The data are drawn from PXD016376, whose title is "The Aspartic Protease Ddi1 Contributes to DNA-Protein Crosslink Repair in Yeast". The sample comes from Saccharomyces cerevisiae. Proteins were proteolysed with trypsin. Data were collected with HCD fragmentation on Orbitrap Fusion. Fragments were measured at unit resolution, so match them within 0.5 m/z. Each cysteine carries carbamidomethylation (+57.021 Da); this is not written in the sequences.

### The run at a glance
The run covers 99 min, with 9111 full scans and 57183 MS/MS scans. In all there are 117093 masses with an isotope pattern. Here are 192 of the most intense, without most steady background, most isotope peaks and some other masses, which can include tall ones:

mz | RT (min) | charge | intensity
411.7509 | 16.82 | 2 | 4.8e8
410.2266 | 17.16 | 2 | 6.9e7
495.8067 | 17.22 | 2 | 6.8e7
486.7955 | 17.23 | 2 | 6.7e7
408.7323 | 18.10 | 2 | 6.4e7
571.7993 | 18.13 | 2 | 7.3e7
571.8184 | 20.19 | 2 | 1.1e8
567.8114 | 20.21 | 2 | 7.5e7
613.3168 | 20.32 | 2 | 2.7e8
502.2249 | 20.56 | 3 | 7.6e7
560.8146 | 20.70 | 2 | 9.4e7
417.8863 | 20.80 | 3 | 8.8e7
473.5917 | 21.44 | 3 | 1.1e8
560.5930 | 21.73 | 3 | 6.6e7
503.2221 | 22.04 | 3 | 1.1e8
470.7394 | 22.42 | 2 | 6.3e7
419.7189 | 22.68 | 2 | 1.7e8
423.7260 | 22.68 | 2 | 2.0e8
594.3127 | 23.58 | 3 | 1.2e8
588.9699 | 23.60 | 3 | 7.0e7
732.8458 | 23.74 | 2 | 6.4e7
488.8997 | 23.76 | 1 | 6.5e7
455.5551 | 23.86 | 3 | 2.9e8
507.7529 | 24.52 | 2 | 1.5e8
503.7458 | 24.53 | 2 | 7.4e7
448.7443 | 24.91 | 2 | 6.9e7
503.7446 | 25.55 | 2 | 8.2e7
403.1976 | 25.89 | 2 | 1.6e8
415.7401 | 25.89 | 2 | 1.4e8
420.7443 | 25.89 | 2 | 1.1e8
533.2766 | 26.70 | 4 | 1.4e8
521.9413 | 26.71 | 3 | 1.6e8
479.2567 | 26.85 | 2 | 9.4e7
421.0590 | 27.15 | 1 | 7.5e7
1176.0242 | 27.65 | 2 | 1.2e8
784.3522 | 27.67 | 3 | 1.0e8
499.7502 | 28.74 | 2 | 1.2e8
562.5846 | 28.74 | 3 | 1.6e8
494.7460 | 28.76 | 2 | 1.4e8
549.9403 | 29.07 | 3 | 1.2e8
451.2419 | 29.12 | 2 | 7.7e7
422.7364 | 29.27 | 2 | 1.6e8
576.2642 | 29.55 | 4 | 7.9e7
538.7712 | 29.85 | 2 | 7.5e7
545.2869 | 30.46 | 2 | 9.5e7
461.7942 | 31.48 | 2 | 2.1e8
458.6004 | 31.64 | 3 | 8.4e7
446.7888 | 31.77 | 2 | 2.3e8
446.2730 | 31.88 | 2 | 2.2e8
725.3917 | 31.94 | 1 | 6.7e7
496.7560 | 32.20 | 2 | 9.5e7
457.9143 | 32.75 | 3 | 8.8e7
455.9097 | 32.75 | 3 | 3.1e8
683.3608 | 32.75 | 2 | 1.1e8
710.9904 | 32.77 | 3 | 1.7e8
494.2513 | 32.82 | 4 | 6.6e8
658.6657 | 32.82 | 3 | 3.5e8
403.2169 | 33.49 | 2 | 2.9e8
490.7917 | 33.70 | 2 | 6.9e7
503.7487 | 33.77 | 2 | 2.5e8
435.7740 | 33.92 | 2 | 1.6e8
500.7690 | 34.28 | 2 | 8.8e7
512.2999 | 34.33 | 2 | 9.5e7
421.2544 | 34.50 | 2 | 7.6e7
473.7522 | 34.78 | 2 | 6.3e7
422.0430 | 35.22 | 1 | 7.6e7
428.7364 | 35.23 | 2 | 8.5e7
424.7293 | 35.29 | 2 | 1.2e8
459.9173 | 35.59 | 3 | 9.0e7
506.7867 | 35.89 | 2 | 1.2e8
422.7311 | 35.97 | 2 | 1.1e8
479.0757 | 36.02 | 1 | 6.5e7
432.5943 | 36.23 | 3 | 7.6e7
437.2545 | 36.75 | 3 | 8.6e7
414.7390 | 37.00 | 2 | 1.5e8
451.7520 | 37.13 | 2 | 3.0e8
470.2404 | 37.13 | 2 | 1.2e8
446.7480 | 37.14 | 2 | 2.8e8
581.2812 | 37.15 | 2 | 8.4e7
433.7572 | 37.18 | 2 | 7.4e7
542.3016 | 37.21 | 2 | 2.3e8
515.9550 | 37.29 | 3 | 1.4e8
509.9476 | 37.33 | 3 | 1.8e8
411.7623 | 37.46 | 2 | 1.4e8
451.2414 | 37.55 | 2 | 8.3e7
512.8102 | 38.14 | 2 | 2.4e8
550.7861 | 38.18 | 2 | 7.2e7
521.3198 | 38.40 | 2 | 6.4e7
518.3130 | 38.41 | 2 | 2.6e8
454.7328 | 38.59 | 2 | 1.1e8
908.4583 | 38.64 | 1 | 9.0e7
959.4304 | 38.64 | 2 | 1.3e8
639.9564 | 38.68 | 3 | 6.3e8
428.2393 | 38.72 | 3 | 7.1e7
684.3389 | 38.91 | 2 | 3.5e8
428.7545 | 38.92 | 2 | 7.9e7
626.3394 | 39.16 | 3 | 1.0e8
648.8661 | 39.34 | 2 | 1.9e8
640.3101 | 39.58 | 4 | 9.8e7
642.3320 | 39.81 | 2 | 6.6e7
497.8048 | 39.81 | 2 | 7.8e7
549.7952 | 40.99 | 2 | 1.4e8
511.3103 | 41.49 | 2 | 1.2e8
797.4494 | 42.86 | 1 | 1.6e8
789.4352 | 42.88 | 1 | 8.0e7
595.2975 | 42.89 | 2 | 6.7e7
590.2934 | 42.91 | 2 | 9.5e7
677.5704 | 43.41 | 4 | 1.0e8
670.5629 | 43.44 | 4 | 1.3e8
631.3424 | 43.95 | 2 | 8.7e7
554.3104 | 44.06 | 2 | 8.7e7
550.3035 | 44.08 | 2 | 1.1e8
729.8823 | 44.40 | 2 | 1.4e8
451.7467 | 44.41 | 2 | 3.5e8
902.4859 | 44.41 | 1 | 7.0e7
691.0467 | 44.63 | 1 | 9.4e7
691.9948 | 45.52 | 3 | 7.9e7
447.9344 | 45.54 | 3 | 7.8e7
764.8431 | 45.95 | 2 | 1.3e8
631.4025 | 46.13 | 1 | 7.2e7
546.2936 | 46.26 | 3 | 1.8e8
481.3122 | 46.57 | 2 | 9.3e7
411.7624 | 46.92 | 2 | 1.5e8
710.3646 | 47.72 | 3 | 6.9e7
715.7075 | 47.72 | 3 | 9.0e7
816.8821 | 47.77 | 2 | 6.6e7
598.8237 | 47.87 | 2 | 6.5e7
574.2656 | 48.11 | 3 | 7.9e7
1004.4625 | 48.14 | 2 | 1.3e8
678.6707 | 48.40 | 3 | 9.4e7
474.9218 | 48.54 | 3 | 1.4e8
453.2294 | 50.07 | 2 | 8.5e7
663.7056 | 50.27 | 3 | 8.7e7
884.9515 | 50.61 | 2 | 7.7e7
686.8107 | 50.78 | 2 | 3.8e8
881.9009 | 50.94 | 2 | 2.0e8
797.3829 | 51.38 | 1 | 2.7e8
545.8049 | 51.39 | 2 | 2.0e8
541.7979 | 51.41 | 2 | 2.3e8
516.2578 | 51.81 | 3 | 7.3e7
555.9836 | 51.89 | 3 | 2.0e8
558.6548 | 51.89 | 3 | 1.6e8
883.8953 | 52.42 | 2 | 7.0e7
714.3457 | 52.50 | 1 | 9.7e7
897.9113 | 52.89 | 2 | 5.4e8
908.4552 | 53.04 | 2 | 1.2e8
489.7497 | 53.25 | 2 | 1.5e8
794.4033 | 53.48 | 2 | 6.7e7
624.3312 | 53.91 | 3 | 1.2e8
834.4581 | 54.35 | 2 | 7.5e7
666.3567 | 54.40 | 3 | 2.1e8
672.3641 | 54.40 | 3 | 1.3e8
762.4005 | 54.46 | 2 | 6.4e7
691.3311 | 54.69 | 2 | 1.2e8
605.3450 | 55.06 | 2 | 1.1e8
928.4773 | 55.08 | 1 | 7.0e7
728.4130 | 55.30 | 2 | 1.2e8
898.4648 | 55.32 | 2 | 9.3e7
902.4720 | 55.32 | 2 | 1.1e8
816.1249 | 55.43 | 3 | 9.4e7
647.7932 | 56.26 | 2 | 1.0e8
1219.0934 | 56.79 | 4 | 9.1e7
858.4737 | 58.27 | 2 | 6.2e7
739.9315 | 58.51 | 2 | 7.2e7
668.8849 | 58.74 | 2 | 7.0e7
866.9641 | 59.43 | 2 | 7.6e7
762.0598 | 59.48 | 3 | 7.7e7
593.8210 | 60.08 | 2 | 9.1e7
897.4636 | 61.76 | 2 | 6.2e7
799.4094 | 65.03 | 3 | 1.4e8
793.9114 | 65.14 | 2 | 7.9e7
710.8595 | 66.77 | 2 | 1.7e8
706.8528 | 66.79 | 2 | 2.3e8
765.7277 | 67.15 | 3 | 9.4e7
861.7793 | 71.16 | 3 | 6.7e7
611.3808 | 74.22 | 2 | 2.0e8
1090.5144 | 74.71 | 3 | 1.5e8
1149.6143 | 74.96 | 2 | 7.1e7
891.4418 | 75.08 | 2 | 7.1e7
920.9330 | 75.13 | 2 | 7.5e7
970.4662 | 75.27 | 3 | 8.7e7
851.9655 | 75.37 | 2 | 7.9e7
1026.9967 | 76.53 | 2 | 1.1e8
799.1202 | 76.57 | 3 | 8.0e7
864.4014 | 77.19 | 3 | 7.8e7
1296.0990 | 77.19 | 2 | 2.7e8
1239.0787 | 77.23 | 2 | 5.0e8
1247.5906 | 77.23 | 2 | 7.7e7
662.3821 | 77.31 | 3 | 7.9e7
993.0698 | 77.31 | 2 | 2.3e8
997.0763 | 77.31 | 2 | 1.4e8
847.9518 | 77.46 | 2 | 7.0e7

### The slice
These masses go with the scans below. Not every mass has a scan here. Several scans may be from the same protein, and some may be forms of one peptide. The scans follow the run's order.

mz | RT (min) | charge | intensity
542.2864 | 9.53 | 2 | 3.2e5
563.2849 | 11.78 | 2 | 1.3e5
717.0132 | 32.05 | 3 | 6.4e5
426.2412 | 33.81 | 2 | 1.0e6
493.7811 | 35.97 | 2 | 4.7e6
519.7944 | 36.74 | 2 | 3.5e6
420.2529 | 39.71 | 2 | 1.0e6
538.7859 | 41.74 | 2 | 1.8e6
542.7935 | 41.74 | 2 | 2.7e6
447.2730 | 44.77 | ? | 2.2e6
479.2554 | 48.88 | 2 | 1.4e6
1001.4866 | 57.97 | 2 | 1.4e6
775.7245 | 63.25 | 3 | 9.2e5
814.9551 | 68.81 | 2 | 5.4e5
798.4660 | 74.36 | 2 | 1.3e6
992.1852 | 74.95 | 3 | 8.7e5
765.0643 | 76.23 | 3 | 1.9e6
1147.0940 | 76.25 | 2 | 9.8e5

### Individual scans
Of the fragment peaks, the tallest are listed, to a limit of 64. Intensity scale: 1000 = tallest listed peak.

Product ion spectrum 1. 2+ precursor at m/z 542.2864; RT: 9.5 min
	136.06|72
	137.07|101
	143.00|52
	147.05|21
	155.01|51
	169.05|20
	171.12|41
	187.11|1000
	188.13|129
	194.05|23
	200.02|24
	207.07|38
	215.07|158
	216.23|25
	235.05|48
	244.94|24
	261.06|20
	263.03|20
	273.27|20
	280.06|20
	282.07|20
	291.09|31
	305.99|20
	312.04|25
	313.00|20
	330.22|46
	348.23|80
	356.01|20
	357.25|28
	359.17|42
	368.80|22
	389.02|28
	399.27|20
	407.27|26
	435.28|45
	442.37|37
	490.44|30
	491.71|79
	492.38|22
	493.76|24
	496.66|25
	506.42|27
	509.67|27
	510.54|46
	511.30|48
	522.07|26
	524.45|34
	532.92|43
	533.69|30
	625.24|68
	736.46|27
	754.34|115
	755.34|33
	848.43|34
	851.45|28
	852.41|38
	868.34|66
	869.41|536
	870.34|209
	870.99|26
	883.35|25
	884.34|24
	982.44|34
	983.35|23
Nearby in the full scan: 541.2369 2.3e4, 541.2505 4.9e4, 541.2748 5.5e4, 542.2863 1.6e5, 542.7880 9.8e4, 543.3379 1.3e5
Peak assignments:
187.11 → a2
869.41 → y7
870.34 → y7 isotope
215.07 → b2
754.34 → y6
137.07 → y1-H2O
348.23 → y3
136.06 → Imm-Y
625.24 → y5
155.01 → y1
511.30 → y4
852.41 → y7-NH3
982.44 → y8
755.34 → y6 isotope
851.45 → y7-H2O
312.04 → b3-H2O
983.35 → y8 isotope
273.27 → y2-H2O
Candidate: TLDENYGK[+8.0142]K[+8.0142]
Confidence: very strong, 99%
Runners-up: nothing close

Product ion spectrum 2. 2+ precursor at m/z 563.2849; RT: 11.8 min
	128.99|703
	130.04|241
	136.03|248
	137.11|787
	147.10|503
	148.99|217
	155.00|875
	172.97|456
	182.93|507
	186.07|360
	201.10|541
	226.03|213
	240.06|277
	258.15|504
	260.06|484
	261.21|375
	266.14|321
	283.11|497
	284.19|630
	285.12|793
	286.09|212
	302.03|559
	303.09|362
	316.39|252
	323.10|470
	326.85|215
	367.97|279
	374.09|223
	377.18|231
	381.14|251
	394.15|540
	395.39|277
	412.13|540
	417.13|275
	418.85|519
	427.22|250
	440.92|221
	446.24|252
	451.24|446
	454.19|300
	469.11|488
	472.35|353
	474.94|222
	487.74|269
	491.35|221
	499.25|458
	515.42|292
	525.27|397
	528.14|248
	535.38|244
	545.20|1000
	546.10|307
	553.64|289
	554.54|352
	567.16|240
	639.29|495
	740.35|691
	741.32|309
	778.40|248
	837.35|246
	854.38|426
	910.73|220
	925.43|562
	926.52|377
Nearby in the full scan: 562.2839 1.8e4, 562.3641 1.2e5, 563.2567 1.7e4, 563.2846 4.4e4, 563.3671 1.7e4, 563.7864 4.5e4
Peak assignments:
155.00 → y1
137.11 → y1-H2O
740.35 → y6
925.43 → y8
201.10 → b2
412.13 → y3
283.11 → y2
639.29 → y5
469.11 → b5-H2O
172.97 → a2
854.38 → y7
525.27 → y4
926.52 → y8 isotope
554.54 → prec-H2O 2+
741.32 → y6 isotope
837.35 → y7-NH3
Candidate: EAANTNIEQK[+8.0142]
Confidence: very strong, 99%
Runners-up: nothing close

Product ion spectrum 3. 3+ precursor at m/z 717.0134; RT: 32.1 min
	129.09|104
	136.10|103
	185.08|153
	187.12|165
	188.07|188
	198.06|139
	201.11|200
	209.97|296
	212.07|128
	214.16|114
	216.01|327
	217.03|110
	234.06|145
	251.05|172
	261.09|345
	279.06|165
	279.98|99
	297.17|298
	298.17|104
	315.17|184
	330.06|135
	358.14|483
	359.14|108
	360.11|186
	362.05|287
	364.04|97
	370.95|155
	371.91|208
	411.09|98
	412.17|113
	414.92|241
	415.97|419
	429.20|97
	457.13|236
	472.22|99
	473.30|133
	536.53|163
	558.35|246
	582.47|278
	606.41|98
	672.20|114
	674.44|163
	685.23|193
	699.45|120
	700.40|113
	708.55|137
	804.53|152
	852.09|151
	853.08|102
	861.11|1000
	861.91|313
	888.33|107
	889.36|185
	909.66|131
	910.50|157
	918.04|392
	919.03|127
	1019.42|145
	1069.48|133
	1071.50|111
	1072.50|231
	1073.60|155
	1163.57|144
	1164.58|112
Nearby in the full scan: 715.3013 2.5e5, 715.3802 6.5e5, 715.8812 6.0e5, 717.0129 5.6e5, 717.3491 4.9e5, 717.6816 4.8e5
Peak assignments:
861.11 → y16 2+
415.97 → y3
918.04 → y17 2+
216.01 → b2
297.17 → b3-H2O
582.47 → y10 2+
188.07 → a2
315.17 → b3
1163.57 → y10
198.06 → b2-H2O
412.17 → b4-NH3
1164.58 → y10 isotope
129.09 → y1-H2O
411.09 → b4-H2O
429.20 → b4
Candidate: NTVNPSGSNDPFNNSTSLRK
Confidence: strong, 90%
Runners-up: nothing close

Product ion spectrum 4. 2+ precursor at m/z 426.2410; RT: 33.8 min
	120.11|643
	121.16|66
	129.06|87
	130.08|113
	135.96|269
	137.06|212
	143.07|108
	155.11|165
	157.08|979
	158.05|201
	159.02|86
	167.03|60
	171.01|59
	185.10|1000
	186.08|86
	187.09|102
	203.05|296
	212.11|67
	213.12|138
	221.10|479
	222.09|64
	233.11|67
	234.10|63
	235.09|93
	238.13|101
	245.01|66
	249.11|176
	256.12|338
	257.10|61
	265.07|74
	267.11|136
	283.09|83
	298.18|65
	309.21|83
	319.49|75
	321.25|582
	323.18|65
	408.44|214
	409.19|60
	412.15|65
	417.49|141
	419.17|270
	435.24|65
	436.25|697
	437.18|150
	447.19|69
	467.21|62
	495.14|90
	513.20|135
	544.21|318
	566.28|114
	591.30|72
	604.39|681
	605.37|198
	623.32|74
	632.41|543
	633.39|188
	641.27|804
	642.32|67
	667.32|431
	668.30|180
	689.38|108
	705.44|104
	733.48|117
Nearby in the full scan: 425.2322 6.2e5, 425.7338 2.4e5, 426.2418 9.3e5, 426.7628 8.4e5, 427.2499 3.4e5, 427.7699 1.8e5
Peak assignments:
185.10 → b2
157.08 → a2
120.11 → Imm-F
667.32 → y5
256.12 → y2
419.17 → y3
135.96 → Imm-Y
668.30 → y5 isotope
155.11 → y1
417.49 → prec-H2O 2+
566.28 → y4
238.13 → y2-H2O
167.03 → b2-H2O
Candidate: AITFYTK[+8.0142]
Confidence: very strong, 99%
Runners-up: nothing close

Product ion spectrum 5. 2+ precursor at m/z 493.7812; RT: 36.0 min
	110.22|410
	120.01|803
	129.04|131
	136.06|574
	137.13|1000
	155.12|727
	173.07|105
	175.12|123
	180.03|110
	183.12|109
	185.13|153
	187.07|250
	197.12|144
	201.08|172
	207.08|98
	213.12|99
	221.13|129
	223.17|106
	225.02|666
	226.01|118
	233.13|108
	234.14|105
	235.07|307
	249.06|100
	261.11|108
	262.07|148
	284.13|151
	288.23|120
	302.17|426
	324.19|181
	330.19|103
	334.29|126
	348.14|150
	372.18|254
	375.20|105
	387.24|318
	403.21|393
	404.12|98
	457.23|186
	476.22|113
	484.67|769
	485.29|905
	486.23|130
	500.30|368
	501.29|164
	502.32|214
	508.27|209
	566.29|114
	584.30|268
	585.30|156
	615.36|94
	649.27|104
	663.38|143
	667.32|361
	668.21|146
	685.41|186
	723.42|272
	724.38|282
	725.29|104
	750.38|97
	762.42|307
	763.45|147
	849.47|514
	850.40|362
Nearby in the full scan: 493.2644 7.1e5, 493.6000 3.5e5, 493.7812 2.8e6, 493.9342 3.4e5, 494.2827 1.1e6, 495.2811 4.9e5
Peak assignments:
137.13 → y1-H2O
120.01 → Imm-F
484.67 → prec-H2O 2+
155.12 → y1
225.02 → b2
849.47 → y7
302.17 → y2
403.21 → y3
850.40 → y7 isotope
667.32 → b6-H2O
762.42 → y6
584.30 → b5
372.18 → b3
502.32 → y4
685.41 → b6
284.13 → y2-H2O
763.45 → y6 isotope
668.21 → b6-H2O isotope
197.12 → a2
566.29 → b5-H2O
207.08 → b2-H2O
404.12 → y3 isotope
615.36 → y5
Candidate: HSFIVTFK[+8.0142]
Confidence: very strong, 99%
Runners-up: nothing close

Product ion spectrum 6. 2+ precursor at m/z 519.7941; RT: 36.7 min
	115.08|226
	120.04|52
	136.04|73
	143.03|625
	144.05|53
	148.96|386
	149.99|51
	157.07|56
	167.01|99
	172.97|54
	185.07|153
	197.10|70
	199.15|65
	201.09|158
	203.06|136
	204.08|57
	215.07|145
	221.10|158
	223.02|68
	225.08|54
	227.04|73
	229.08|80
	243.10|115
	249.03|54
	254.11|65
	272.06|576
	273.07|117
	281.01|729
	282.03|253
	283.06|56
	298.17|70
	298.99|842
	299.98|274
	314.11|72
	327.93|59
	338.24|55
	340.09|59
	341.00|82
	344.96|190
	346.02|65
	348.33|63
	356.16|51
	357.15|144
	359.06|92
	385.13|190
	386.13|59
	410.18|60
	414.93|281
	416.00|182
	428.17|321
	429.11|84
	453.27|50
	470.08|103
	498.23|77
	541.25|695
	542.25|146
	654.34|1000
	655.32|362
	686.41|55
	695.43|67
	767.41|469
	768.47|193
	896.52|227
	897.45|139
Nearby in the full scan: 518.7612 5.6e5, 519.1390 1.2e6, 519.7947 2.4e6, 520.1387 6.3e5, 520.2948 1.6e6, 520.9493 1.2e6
Peak assignments:
654.34 → y5
298.99 → y2
541.25 → y4
143.03 → b2
272.06 → b3
767.41 → y6
655.32 → y5 isotope
428.17 → y3
896.52 → y7
115.08 → a2
768.47 → y6 isotope
385.13 → b4
185.07 → y1
542.25 → y4 isotope
357.15 → a4
897.45 → y7 isotope
167.01 → y1-H2O
429.11 → y3 isotope
498.23 → b5
254.11 → b3-H2O
410.18 → y3-H2O
386.13 → b4 isotope
Candidate: AAEILLENR[+10.0083]
Confidence: very strong, 99%
Runners-up: nothing close

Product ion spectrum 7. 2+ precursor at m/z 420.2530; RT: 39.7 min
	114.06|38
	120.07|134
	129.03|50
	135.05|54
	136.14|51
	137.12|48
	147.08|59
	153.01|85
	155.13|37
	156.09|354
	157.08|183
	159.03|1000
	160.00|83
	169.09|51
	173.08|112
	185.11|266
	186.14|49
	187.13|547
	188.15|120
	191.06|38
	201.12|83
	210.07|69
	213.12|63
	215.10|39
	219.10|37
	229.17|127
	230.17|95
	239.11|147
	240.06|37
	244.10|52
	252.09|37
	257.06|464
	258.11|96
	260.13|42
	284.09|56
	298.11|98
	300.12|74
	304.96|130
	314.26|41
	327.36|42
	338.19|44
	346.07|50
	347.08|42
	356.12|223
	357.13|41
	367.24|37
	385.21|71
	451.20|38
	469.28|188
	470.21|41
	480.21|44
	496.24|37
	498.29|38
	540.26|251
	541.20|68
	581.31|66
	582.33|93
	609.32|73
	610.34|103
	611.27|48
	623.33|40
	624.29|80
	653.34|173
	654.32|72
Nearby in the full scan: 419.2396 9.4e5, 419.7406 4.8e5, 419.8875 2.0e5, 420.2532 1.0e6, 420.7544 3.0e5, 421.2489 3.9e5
Peak assignments:
159.03 → a2
187.13 → b2
257.06 → y2
156.09 → y1
540.26 → y5
356.12 → y3
469.28 → y4
653.34 → y6
239.11 → y2-H2O
300.12 → b3
654.32 → y6 isotope
541.20 → y5 isotope
169.09 → b2-H2O
338.19 → y3-H2O
357.13 → y3 isotope
470.21 → y4 isotope
451.20 → y4-H2O
Candidate: SVIAIVTH
Confidence: very strong, 99%
Runners-up: nothing close

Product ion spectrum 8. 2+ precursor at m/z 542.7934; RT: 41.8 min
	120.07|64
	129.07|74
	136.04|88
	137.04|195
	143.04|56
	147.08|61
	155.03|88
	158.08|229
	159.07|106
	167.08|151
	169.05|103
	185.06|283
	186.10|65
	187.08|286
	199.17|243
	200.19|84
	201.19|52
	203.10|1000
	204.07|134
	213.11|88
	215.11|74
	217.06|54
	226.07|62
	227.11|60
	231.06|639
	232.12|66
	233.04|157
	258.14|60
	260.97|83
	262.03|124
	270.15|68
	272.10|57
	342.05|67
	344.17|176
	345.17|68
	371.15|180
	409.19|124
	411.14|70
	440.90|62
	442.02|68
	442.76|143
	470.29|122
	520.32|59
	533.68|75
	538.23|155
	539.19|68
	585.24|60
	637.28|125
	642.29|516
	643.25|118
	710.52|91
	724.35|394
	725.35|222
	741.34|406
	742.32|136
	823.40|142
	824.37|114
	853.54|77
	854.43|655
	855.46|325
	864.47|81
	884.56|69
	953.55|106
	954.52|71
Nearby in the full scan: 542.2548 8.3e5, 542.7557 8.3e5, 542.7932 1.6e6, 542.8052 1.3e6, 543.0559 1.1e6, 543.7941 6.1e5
Peak assignments:
203.10 → a2
854.43 → y8
231.06 → b2
642.29 → y6
741.34 → y7
724.35 → y7-NH3
855.46 → y8 isotope
725.35 → y7-NH3 isotope
137.04 → y1-H2O
371.15 → y3
344.17 → b3
742.32 → y7 isotope
470.29 → y4
643.25 → y6 isotope
953.55 → y9
155.03 → y1
213.11 → b2-H2O
954.52 → y9 isotope
270.15 → y2
585.24 → y5
Candidate: MVLVGDVTDK[+8.0142]
Confidence: very strong, 99%
Runners-up: nothing close

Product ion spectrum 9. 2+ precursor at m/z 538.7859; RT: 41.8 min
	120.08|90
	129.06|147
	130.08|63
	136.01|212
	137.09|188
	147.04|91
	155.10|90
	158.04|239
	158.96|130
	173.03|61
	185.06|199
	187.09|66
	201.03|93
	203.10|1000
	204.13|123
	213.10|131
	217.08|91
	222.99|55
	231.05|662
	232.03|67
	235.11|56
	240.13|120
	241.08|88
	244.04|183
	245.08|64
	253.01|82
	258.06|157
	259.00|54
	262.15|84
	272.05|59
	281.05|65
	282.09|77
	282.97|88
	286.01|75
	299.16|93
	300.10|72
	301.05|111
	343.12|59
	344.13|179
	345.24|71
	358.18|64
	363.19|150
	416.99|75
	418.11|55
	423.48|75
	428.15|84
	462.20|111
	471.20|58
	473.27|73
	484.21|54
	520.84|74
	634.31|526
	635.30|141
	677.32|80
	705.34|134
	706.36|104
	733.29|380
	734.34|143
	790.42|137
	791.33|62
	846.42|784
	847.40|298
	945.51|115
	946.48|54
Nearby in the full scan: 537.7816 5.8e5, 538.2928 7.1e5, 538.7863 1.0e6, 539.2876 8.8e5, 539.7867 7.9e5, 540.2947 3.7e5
Against scan 8, this peptide measures about 8.02 Da lighter. The peaks in common include scan 8's b2 and b3. Moved by the same mass: scan 8's y1 to 147.04, y2 to 262.15, y3 to 363.19, y4 to 462.20, y6 to 634.31.
Peak assignments:
203.10 → a2
846.42 → y8
231.05 → b2
634.31 → y6
733.29 → y7
847.40 → y8 isotope
244.04 → y2-H2O
344.13 → b3
363.19 → y3
129.06 → y1-H2O
734.34 → y7 isotope
635.30 → y6 isotope
213.10 → b2-H2O
945.51 → y9
462.20 → y4
147.04 → y1
262.15 → y2
473.27 → y9 2+
946.48 → y9 isotope
Candidate: MVLVGDVTDK
Confidence: very strong, 99%
Runners-up: nothing close

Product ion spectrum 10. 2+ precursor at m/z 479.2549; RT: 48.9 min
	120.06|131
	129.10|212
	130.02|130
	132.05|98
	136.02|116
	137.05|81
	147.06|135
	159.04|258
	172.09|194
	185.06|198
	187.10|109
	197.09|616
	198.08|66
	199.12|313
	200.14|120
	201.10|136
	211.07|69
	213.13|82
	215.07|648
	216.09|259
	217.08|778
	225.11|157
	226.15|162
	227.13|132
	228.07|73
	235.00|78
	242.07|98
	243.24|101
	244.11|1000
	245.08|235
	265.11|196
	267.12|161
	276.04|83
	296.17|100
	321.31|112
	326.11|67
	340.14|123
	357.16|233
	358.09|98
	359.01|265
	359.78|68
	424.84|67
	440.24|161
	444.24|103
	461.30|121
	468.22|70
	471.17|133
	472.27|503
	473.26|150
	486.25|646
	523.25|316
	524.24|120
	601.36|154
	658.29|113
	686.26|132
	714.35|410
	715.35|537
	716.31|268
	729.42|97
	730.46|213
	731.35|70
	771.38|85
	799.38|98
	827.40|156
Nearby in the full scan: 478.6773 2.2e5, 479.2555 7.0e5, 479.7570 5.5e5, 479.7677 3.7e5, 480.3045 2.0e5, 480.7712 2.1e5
Peak assignments:
244.11 → y2
215.07 → a2
486.25 → b4
715.35 → y6
472.27 → y4
714.35 → b6
716.31 → y6 isotope
159.04 → Imm-W
357.16 → y3
129.10 → y1-H2O
226.15 → y2-H2O
225.11 → b2-H2O
601.36 → b5
473.26 → y4 isotope
147.06 → y1
658.29 → y5
243.24 → b2
468.22 → b4-H2O
Candidate: EIGWDLPK
Confidence: very strong, 99%
Runners-up: nothing close

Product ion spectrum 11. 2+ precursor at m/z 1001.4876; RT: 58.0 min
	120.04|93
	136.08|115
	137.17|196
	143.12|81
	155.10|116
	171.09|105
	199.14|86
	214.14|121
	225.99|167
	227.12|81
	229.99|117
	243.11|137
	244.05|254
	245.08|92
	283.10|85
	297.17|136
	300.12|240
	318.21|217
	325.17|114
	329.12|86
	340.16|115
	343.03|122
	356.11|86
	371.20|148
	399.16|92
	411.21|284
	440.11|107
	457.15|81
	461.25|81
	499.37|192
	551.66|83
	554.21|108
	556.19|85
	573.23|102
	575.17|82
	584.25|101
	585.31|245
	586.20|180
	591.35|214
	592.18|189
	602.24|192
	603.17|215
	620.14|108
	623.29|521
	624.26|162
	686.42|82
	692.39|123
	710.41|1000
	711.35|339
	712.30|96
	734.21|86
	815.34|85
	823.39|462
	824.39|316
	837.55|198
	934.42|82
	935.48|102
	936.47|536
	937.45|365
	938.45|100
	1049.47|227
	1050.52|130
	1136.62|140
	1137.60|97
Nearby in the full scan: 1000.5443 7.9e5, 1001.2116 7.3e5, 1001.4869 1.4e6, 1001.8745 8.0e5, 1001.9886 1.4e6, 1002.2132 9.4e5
Peak assignments:
710.41 → y8
936.47 → y10
623.29 → y7
823.39 → y9
937.45 → y10 isotope
711.35 → y8 isotope
824.39 → y9 isotope
411.21 → y5
244.05 → b2
1049.47 → y11
603.17 → b5-NH3
137.17 → y1-H2O
602.24 → b5-H2O
225.99 → b2-H2O or y2
624.26 → y7 isotope
1136.62 → y12
1050.52 → y11 isotope
343.03 → b3
155.10 → y1
136.08 → Imm-Y
340.16 → y4
325.17 → b3-H2O
620.14 → b5
440.11 → b4-NH3
1137.60 → y12 isotope
734.21 → b6-NH3
283.10 → y3
457.15 → b4
Candidate: ENVNYMDSIIISPDAGGAK[+8.0142]
Confidence: very strong, 99%
Runners-up: nothing close

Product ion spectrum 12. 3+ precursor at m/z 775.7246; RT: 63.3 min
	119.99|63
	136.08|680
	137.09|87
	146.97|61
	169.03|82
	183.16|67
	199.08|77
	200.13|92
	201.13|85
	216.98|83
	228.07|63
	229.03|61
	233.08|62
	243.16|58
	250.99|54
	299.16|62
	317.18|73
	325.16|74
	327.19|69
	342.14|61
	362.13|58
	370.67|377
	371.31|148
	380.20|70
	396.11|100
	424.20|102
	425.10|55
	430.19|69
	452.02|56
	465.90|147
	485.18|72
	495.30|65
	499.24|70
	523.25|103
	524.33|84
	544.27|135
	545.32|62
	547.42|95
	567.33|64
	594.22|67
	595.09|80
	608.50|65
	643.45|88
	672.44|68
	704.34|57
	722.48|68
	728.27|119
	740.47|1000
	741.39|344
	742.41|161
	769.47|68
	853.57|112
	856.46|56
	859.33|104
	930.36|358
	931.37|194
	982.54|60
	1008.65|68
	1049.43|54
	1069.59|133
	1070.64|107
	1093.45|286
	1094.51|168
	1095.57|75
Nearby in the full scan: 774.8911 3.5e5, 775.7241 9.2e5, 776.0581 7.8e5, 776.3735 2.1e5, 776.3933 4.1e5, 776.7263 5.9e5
Peak assignments:
740.47 → y8
136.08 → Imm-Y
370.67 → y8 2+
930.36 → b8
741.39 → y8 isotope
1093.45 → b9
931.37 → b8 isotope
1094.51 → b9 isotope
465.90 → b8 2+
544.27 → y6
1069.59 → y11
728.27 → b6
853.57 → y9
1070.64 → y11 isotope
859.33 → b7
547.42 → b9 2+
200.13 → y2-H2O
643.45 → y7
317.18 → y3
499.24 → b4
722.48 → y8-H2O
672.44 → b11 2+
119.99 → Imm-F
299.16 → y3-H2O
545.32 → y6 isotope
146.97 → y1
982.54 → y10
Candidate: DVHFTQMAYYSEIPVGGLVAK
Confidence: very strong, 99%
Runners-up: nothing close

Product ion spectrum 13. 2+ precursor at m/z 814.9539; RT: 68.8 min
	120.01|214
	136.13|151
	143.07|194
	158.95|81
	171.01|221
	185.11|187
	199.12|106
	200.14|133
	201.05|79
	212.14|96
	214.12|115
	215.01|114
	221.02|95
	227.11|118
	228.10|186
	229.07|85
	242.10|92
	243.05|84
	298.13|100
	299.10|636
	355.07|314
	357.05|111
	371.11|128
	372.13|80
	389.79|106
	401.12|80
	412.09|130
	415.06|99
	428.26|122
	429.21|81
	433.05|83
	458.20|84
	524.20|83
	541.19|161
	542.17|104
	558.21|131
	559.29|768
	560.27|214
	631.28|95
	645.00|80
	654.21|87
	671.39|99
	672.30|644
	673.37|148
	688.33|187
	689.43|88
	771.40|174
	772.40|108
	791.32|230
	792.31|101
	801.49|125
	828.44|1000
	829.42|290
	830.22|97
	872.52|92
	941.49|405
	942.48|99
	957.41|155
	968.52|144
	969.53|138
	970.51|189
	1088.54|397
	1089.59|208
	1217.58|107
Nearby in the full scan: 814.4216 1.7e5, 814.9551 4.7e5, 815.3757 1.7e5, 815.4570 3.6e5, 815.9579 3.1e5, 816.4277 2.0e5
Peak assignments:
828.44 → y7
559.29 → y4
672.30 → y5
299.10 → b3
941.49 → y8
1088.54 → y9
829.42 → y7 isotope
171.01 → b2
120.01 → Imm-F
560.27 → y4 isotope
1089.59 → y9 isotope
143.07 → a2
185.11 → y1
688.33 → b6
771.40 → y6
541.19 → b5 or y4-H2O
957.41 → b9
136.13 → Imm-Y
673.37 → y5 isotope
412.09 → b4
801.49 → b7
772.40 → y6 isotope
1217.58 → y10
942.48 → y8 isotope
689.43 → b6 isotope
654.21 → y5-H2O
524.20 → b5-NH3
Candidate: GIQIEFLGVLPNYR[+10.0083]
Confidence: very strong, 99%
Runners-up: nothing close

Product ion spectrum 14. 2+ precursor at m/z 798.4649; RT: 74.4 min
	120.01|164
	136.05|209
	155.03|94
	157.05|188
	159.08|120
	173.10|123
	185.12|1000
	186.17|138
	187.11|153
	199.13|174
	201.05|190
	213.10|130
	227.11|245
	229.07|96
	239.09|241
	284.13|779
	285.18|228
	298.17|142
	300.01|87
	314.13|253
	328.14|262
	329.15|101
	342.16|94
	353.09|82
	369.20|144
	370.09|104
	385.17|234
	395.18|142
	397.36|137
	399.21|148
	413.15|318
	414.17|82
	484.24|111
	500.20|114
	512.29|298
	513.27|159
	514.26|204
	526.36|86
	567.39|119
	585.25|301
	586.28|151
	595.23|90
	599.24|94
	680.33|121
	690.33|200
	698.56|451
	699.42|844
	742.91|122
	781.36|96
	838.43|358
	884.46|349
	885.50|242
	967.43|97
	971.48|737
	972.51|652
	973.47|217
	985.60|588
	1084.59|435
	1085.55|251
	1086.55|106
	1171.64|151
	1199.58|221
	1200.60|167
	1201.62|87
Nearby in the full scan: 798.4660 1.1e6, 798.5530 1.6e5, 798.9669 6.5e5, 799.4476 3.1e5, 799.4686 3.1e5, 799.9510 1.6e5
Peak assignments:
185.12 → y1 or b2
284.13 → b3
971.48 → y9
698.56 → y6
1084.59 → y10
884.46 → y8
585.25 → y5
512.29 → b5
1085.55 → y10 isotope
885.50 → y8 isotope
385.17 → y3
1199.58 → y11
514.26 → y4
157.05 → a2
1200.60 → y11 isotope
586.28 → y5 isotope
399.21 → y7 2+
369.20 → a4
298.17 → y2
397.36 → b4
680.33 → y6-H2O
484.24 → a5
781.36 → b8-H2O
Candidate: LAVIDISSVLAESIR[+10.0083]
Confidence: very strong, 99%
Runners-up: nothing close

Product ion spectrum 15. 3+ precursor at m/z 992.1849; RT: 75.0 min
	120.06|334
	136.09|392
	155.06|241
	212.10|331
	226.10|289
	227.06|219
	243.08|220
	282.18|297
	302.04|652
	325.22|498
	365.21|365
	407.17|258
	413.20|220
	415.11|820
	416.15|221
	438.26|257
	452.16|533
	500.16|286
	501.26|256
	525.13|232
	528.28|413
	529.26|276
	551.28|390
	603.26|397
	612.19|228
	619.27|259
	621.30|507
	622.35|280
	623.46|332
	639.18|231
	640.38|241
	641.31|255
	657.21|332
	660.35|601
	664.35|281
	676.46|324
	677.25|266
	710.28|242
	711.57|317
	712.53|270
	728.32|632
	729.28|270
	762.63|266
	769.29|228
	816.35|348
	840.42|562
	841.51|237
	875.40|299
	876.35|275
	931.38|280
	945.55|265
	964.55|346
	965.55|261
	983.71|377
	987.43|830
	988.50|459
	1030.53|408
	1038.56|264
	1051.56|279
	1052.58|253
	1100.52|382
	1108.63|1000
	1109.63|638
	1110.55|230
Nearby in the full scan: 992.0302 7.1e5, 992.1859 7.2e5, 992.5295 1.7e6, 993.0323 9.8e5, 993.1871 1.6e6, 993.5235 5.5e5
Peak assignments:
1108.63 → b10
987.43 → y9
1109.63 → b10 isotope
840.42 → y8
621.30 → b6
325.22 → y3
988.50 → y9 isotope
136.09 → Imm-Y
1100.52 → y10
120.06 → Imm-F
676.46 → b12 2+
226.10 → y2
945.55 → b9
619.27 → b11 2+
438.26 → y4
640.38 → y6
155.06 → y1
841.51 → y8 isotope
769.29 → y7
Candidate: LAHVTVPNLYQDAFFSALFAEDSLVAK[+8.0142]
Confidence: very strong, 99%
Runners-up: nothing close

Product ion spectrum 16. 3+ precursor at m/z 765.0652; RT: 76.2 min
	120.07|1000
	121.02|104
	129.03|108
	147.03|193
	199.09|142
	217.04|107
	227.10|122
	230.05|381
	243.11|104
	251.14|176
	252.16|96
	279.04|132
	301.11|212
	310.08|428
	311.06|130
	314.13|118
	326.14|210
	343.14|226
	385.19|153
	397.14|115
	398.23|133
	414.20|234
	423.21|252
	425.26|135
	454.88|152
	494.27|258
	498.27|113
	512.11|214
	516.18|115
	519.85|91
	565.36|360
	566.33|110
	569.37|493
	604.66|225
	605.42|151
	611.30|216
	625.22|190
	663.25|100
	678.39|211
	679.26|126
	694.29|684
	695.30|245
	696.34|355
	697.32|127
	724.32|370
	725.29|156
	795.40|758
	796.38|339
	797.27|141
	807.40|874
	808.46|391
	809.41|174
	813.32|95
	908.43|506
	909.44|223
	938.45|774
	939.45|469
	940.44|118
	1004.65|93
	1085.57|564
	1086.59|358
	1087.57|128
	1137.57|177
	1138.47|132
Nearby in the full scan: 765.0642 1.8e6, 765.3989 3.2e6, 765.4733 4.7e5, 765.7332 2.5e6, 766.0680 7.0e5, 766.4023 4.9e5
Peak assignments:
120.07 → Imm-F
807.40 → y7
938.45 → y8
795.40 → b8
694.29 → y6
1085.57 → y9
908.43 → b9
569.37 → b11 2+
939.45 → y8 isotope
310.08 → y2
808.46 → y7 isotope
724.32 → b7
565.36 → y5
1086.59 → y9 isotope
696.34 → a7
796.38 → b8 isotope
494.27 → y4
423.21 → y3
695.30 → y6 isotope
909.44 → b9 isotope
611.30 → b6
678.39 → b13 2+
326.14 → b3
147.03 → y1
1137.57 → b11
725.29 → b7 isotope
425.26 → b4
1138.47 → b11 isotope
566.33 → y5 isotope
129.03 → y1-H2O
Candidate: VPEVGEIAINDAFMLEAAIYK
Confidence: very strong, 98%
Runners-up: nothing close

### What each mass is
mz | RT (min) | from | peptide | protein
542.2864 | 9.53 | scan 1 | TLDENYGK[+8.0142]K[+8.0142] | ERG20
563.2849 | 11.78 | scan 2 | EAANTNIEQK[+8.0142] | ROK1
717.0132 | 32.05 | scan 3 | NTVNPSGSNDPFNNSTSLRK | EXO84
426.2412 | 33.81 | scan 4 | AITFYTK[+8.0142] | ROK1
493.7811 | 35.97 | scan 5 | HSFIVTFK[+8.0142] | ERG20
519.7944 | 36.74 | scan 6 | AAEILLENR[+10.0083] | PRS3
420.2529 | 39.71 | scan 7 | SVIAIVTH | PRS3
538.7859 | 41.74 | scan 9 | MVLVGDVTDK | PRS3
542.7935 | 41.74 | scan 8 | MVLVGDVTDK[+8.0142] | PRS3
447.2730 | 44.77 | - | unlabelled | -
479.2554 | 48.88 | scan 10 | EIGWDLPK | YBP2 (or a close relative)
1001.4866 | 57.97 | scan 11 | ENVNYMDSIIISPDAGGAK[+8.0142] | PRS3
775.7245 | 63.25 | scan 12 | DVHFTQMAYYSEIPVGGLVAK | NAT5
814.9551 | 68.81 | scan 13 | GIQIEFLGVLPNYR[+10.0083] | NAT5
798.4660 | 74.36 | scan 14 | LAVIDISSVLAESIR[+10.0083] | PRS3
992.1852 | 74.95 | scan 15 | LAHVTVPNLYQDAFFSALFAEDSLVAK[+8.0142] | NAT5
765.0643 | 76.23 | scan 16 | VPEVGEIAINDAFMLEAAIYK | ERG20
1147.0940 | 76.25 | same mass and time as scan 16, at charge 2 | VPEVGEIAINDAFMLEAAIYK | ERG20

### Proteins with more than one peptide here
- Scans 1, 5 and 16: 3 peptides of Farnesyl pyrophosphate synthase (ERG20, P08524). These scans cover residues 118-138, 190-197 and 282-290 of its 352 residues.
- Scans 2 and 4: 2 peptides of ATP-dependent RNA helicase ROK1 (ROK1, P45818). These scans cover residues 339-348 and 472-478 of its 564 residues.
- Scans 6, 7, 8, 9, 11 and 14: 5 peptides of Ribose-phosphate pyrophosphokinase 3 (PRS3, P38689). These scans cover residues 160-178, 207-216, 234-242, 245-252 and 289-303 of its 320 residues.
- Scans 12, 13 and 15: 3 peptides of N-alpha-acetyltransferase NAT5 (NAT5, Q08689). These scans cover residues 22-48, 57-77 and 90-103 of its 176 residues.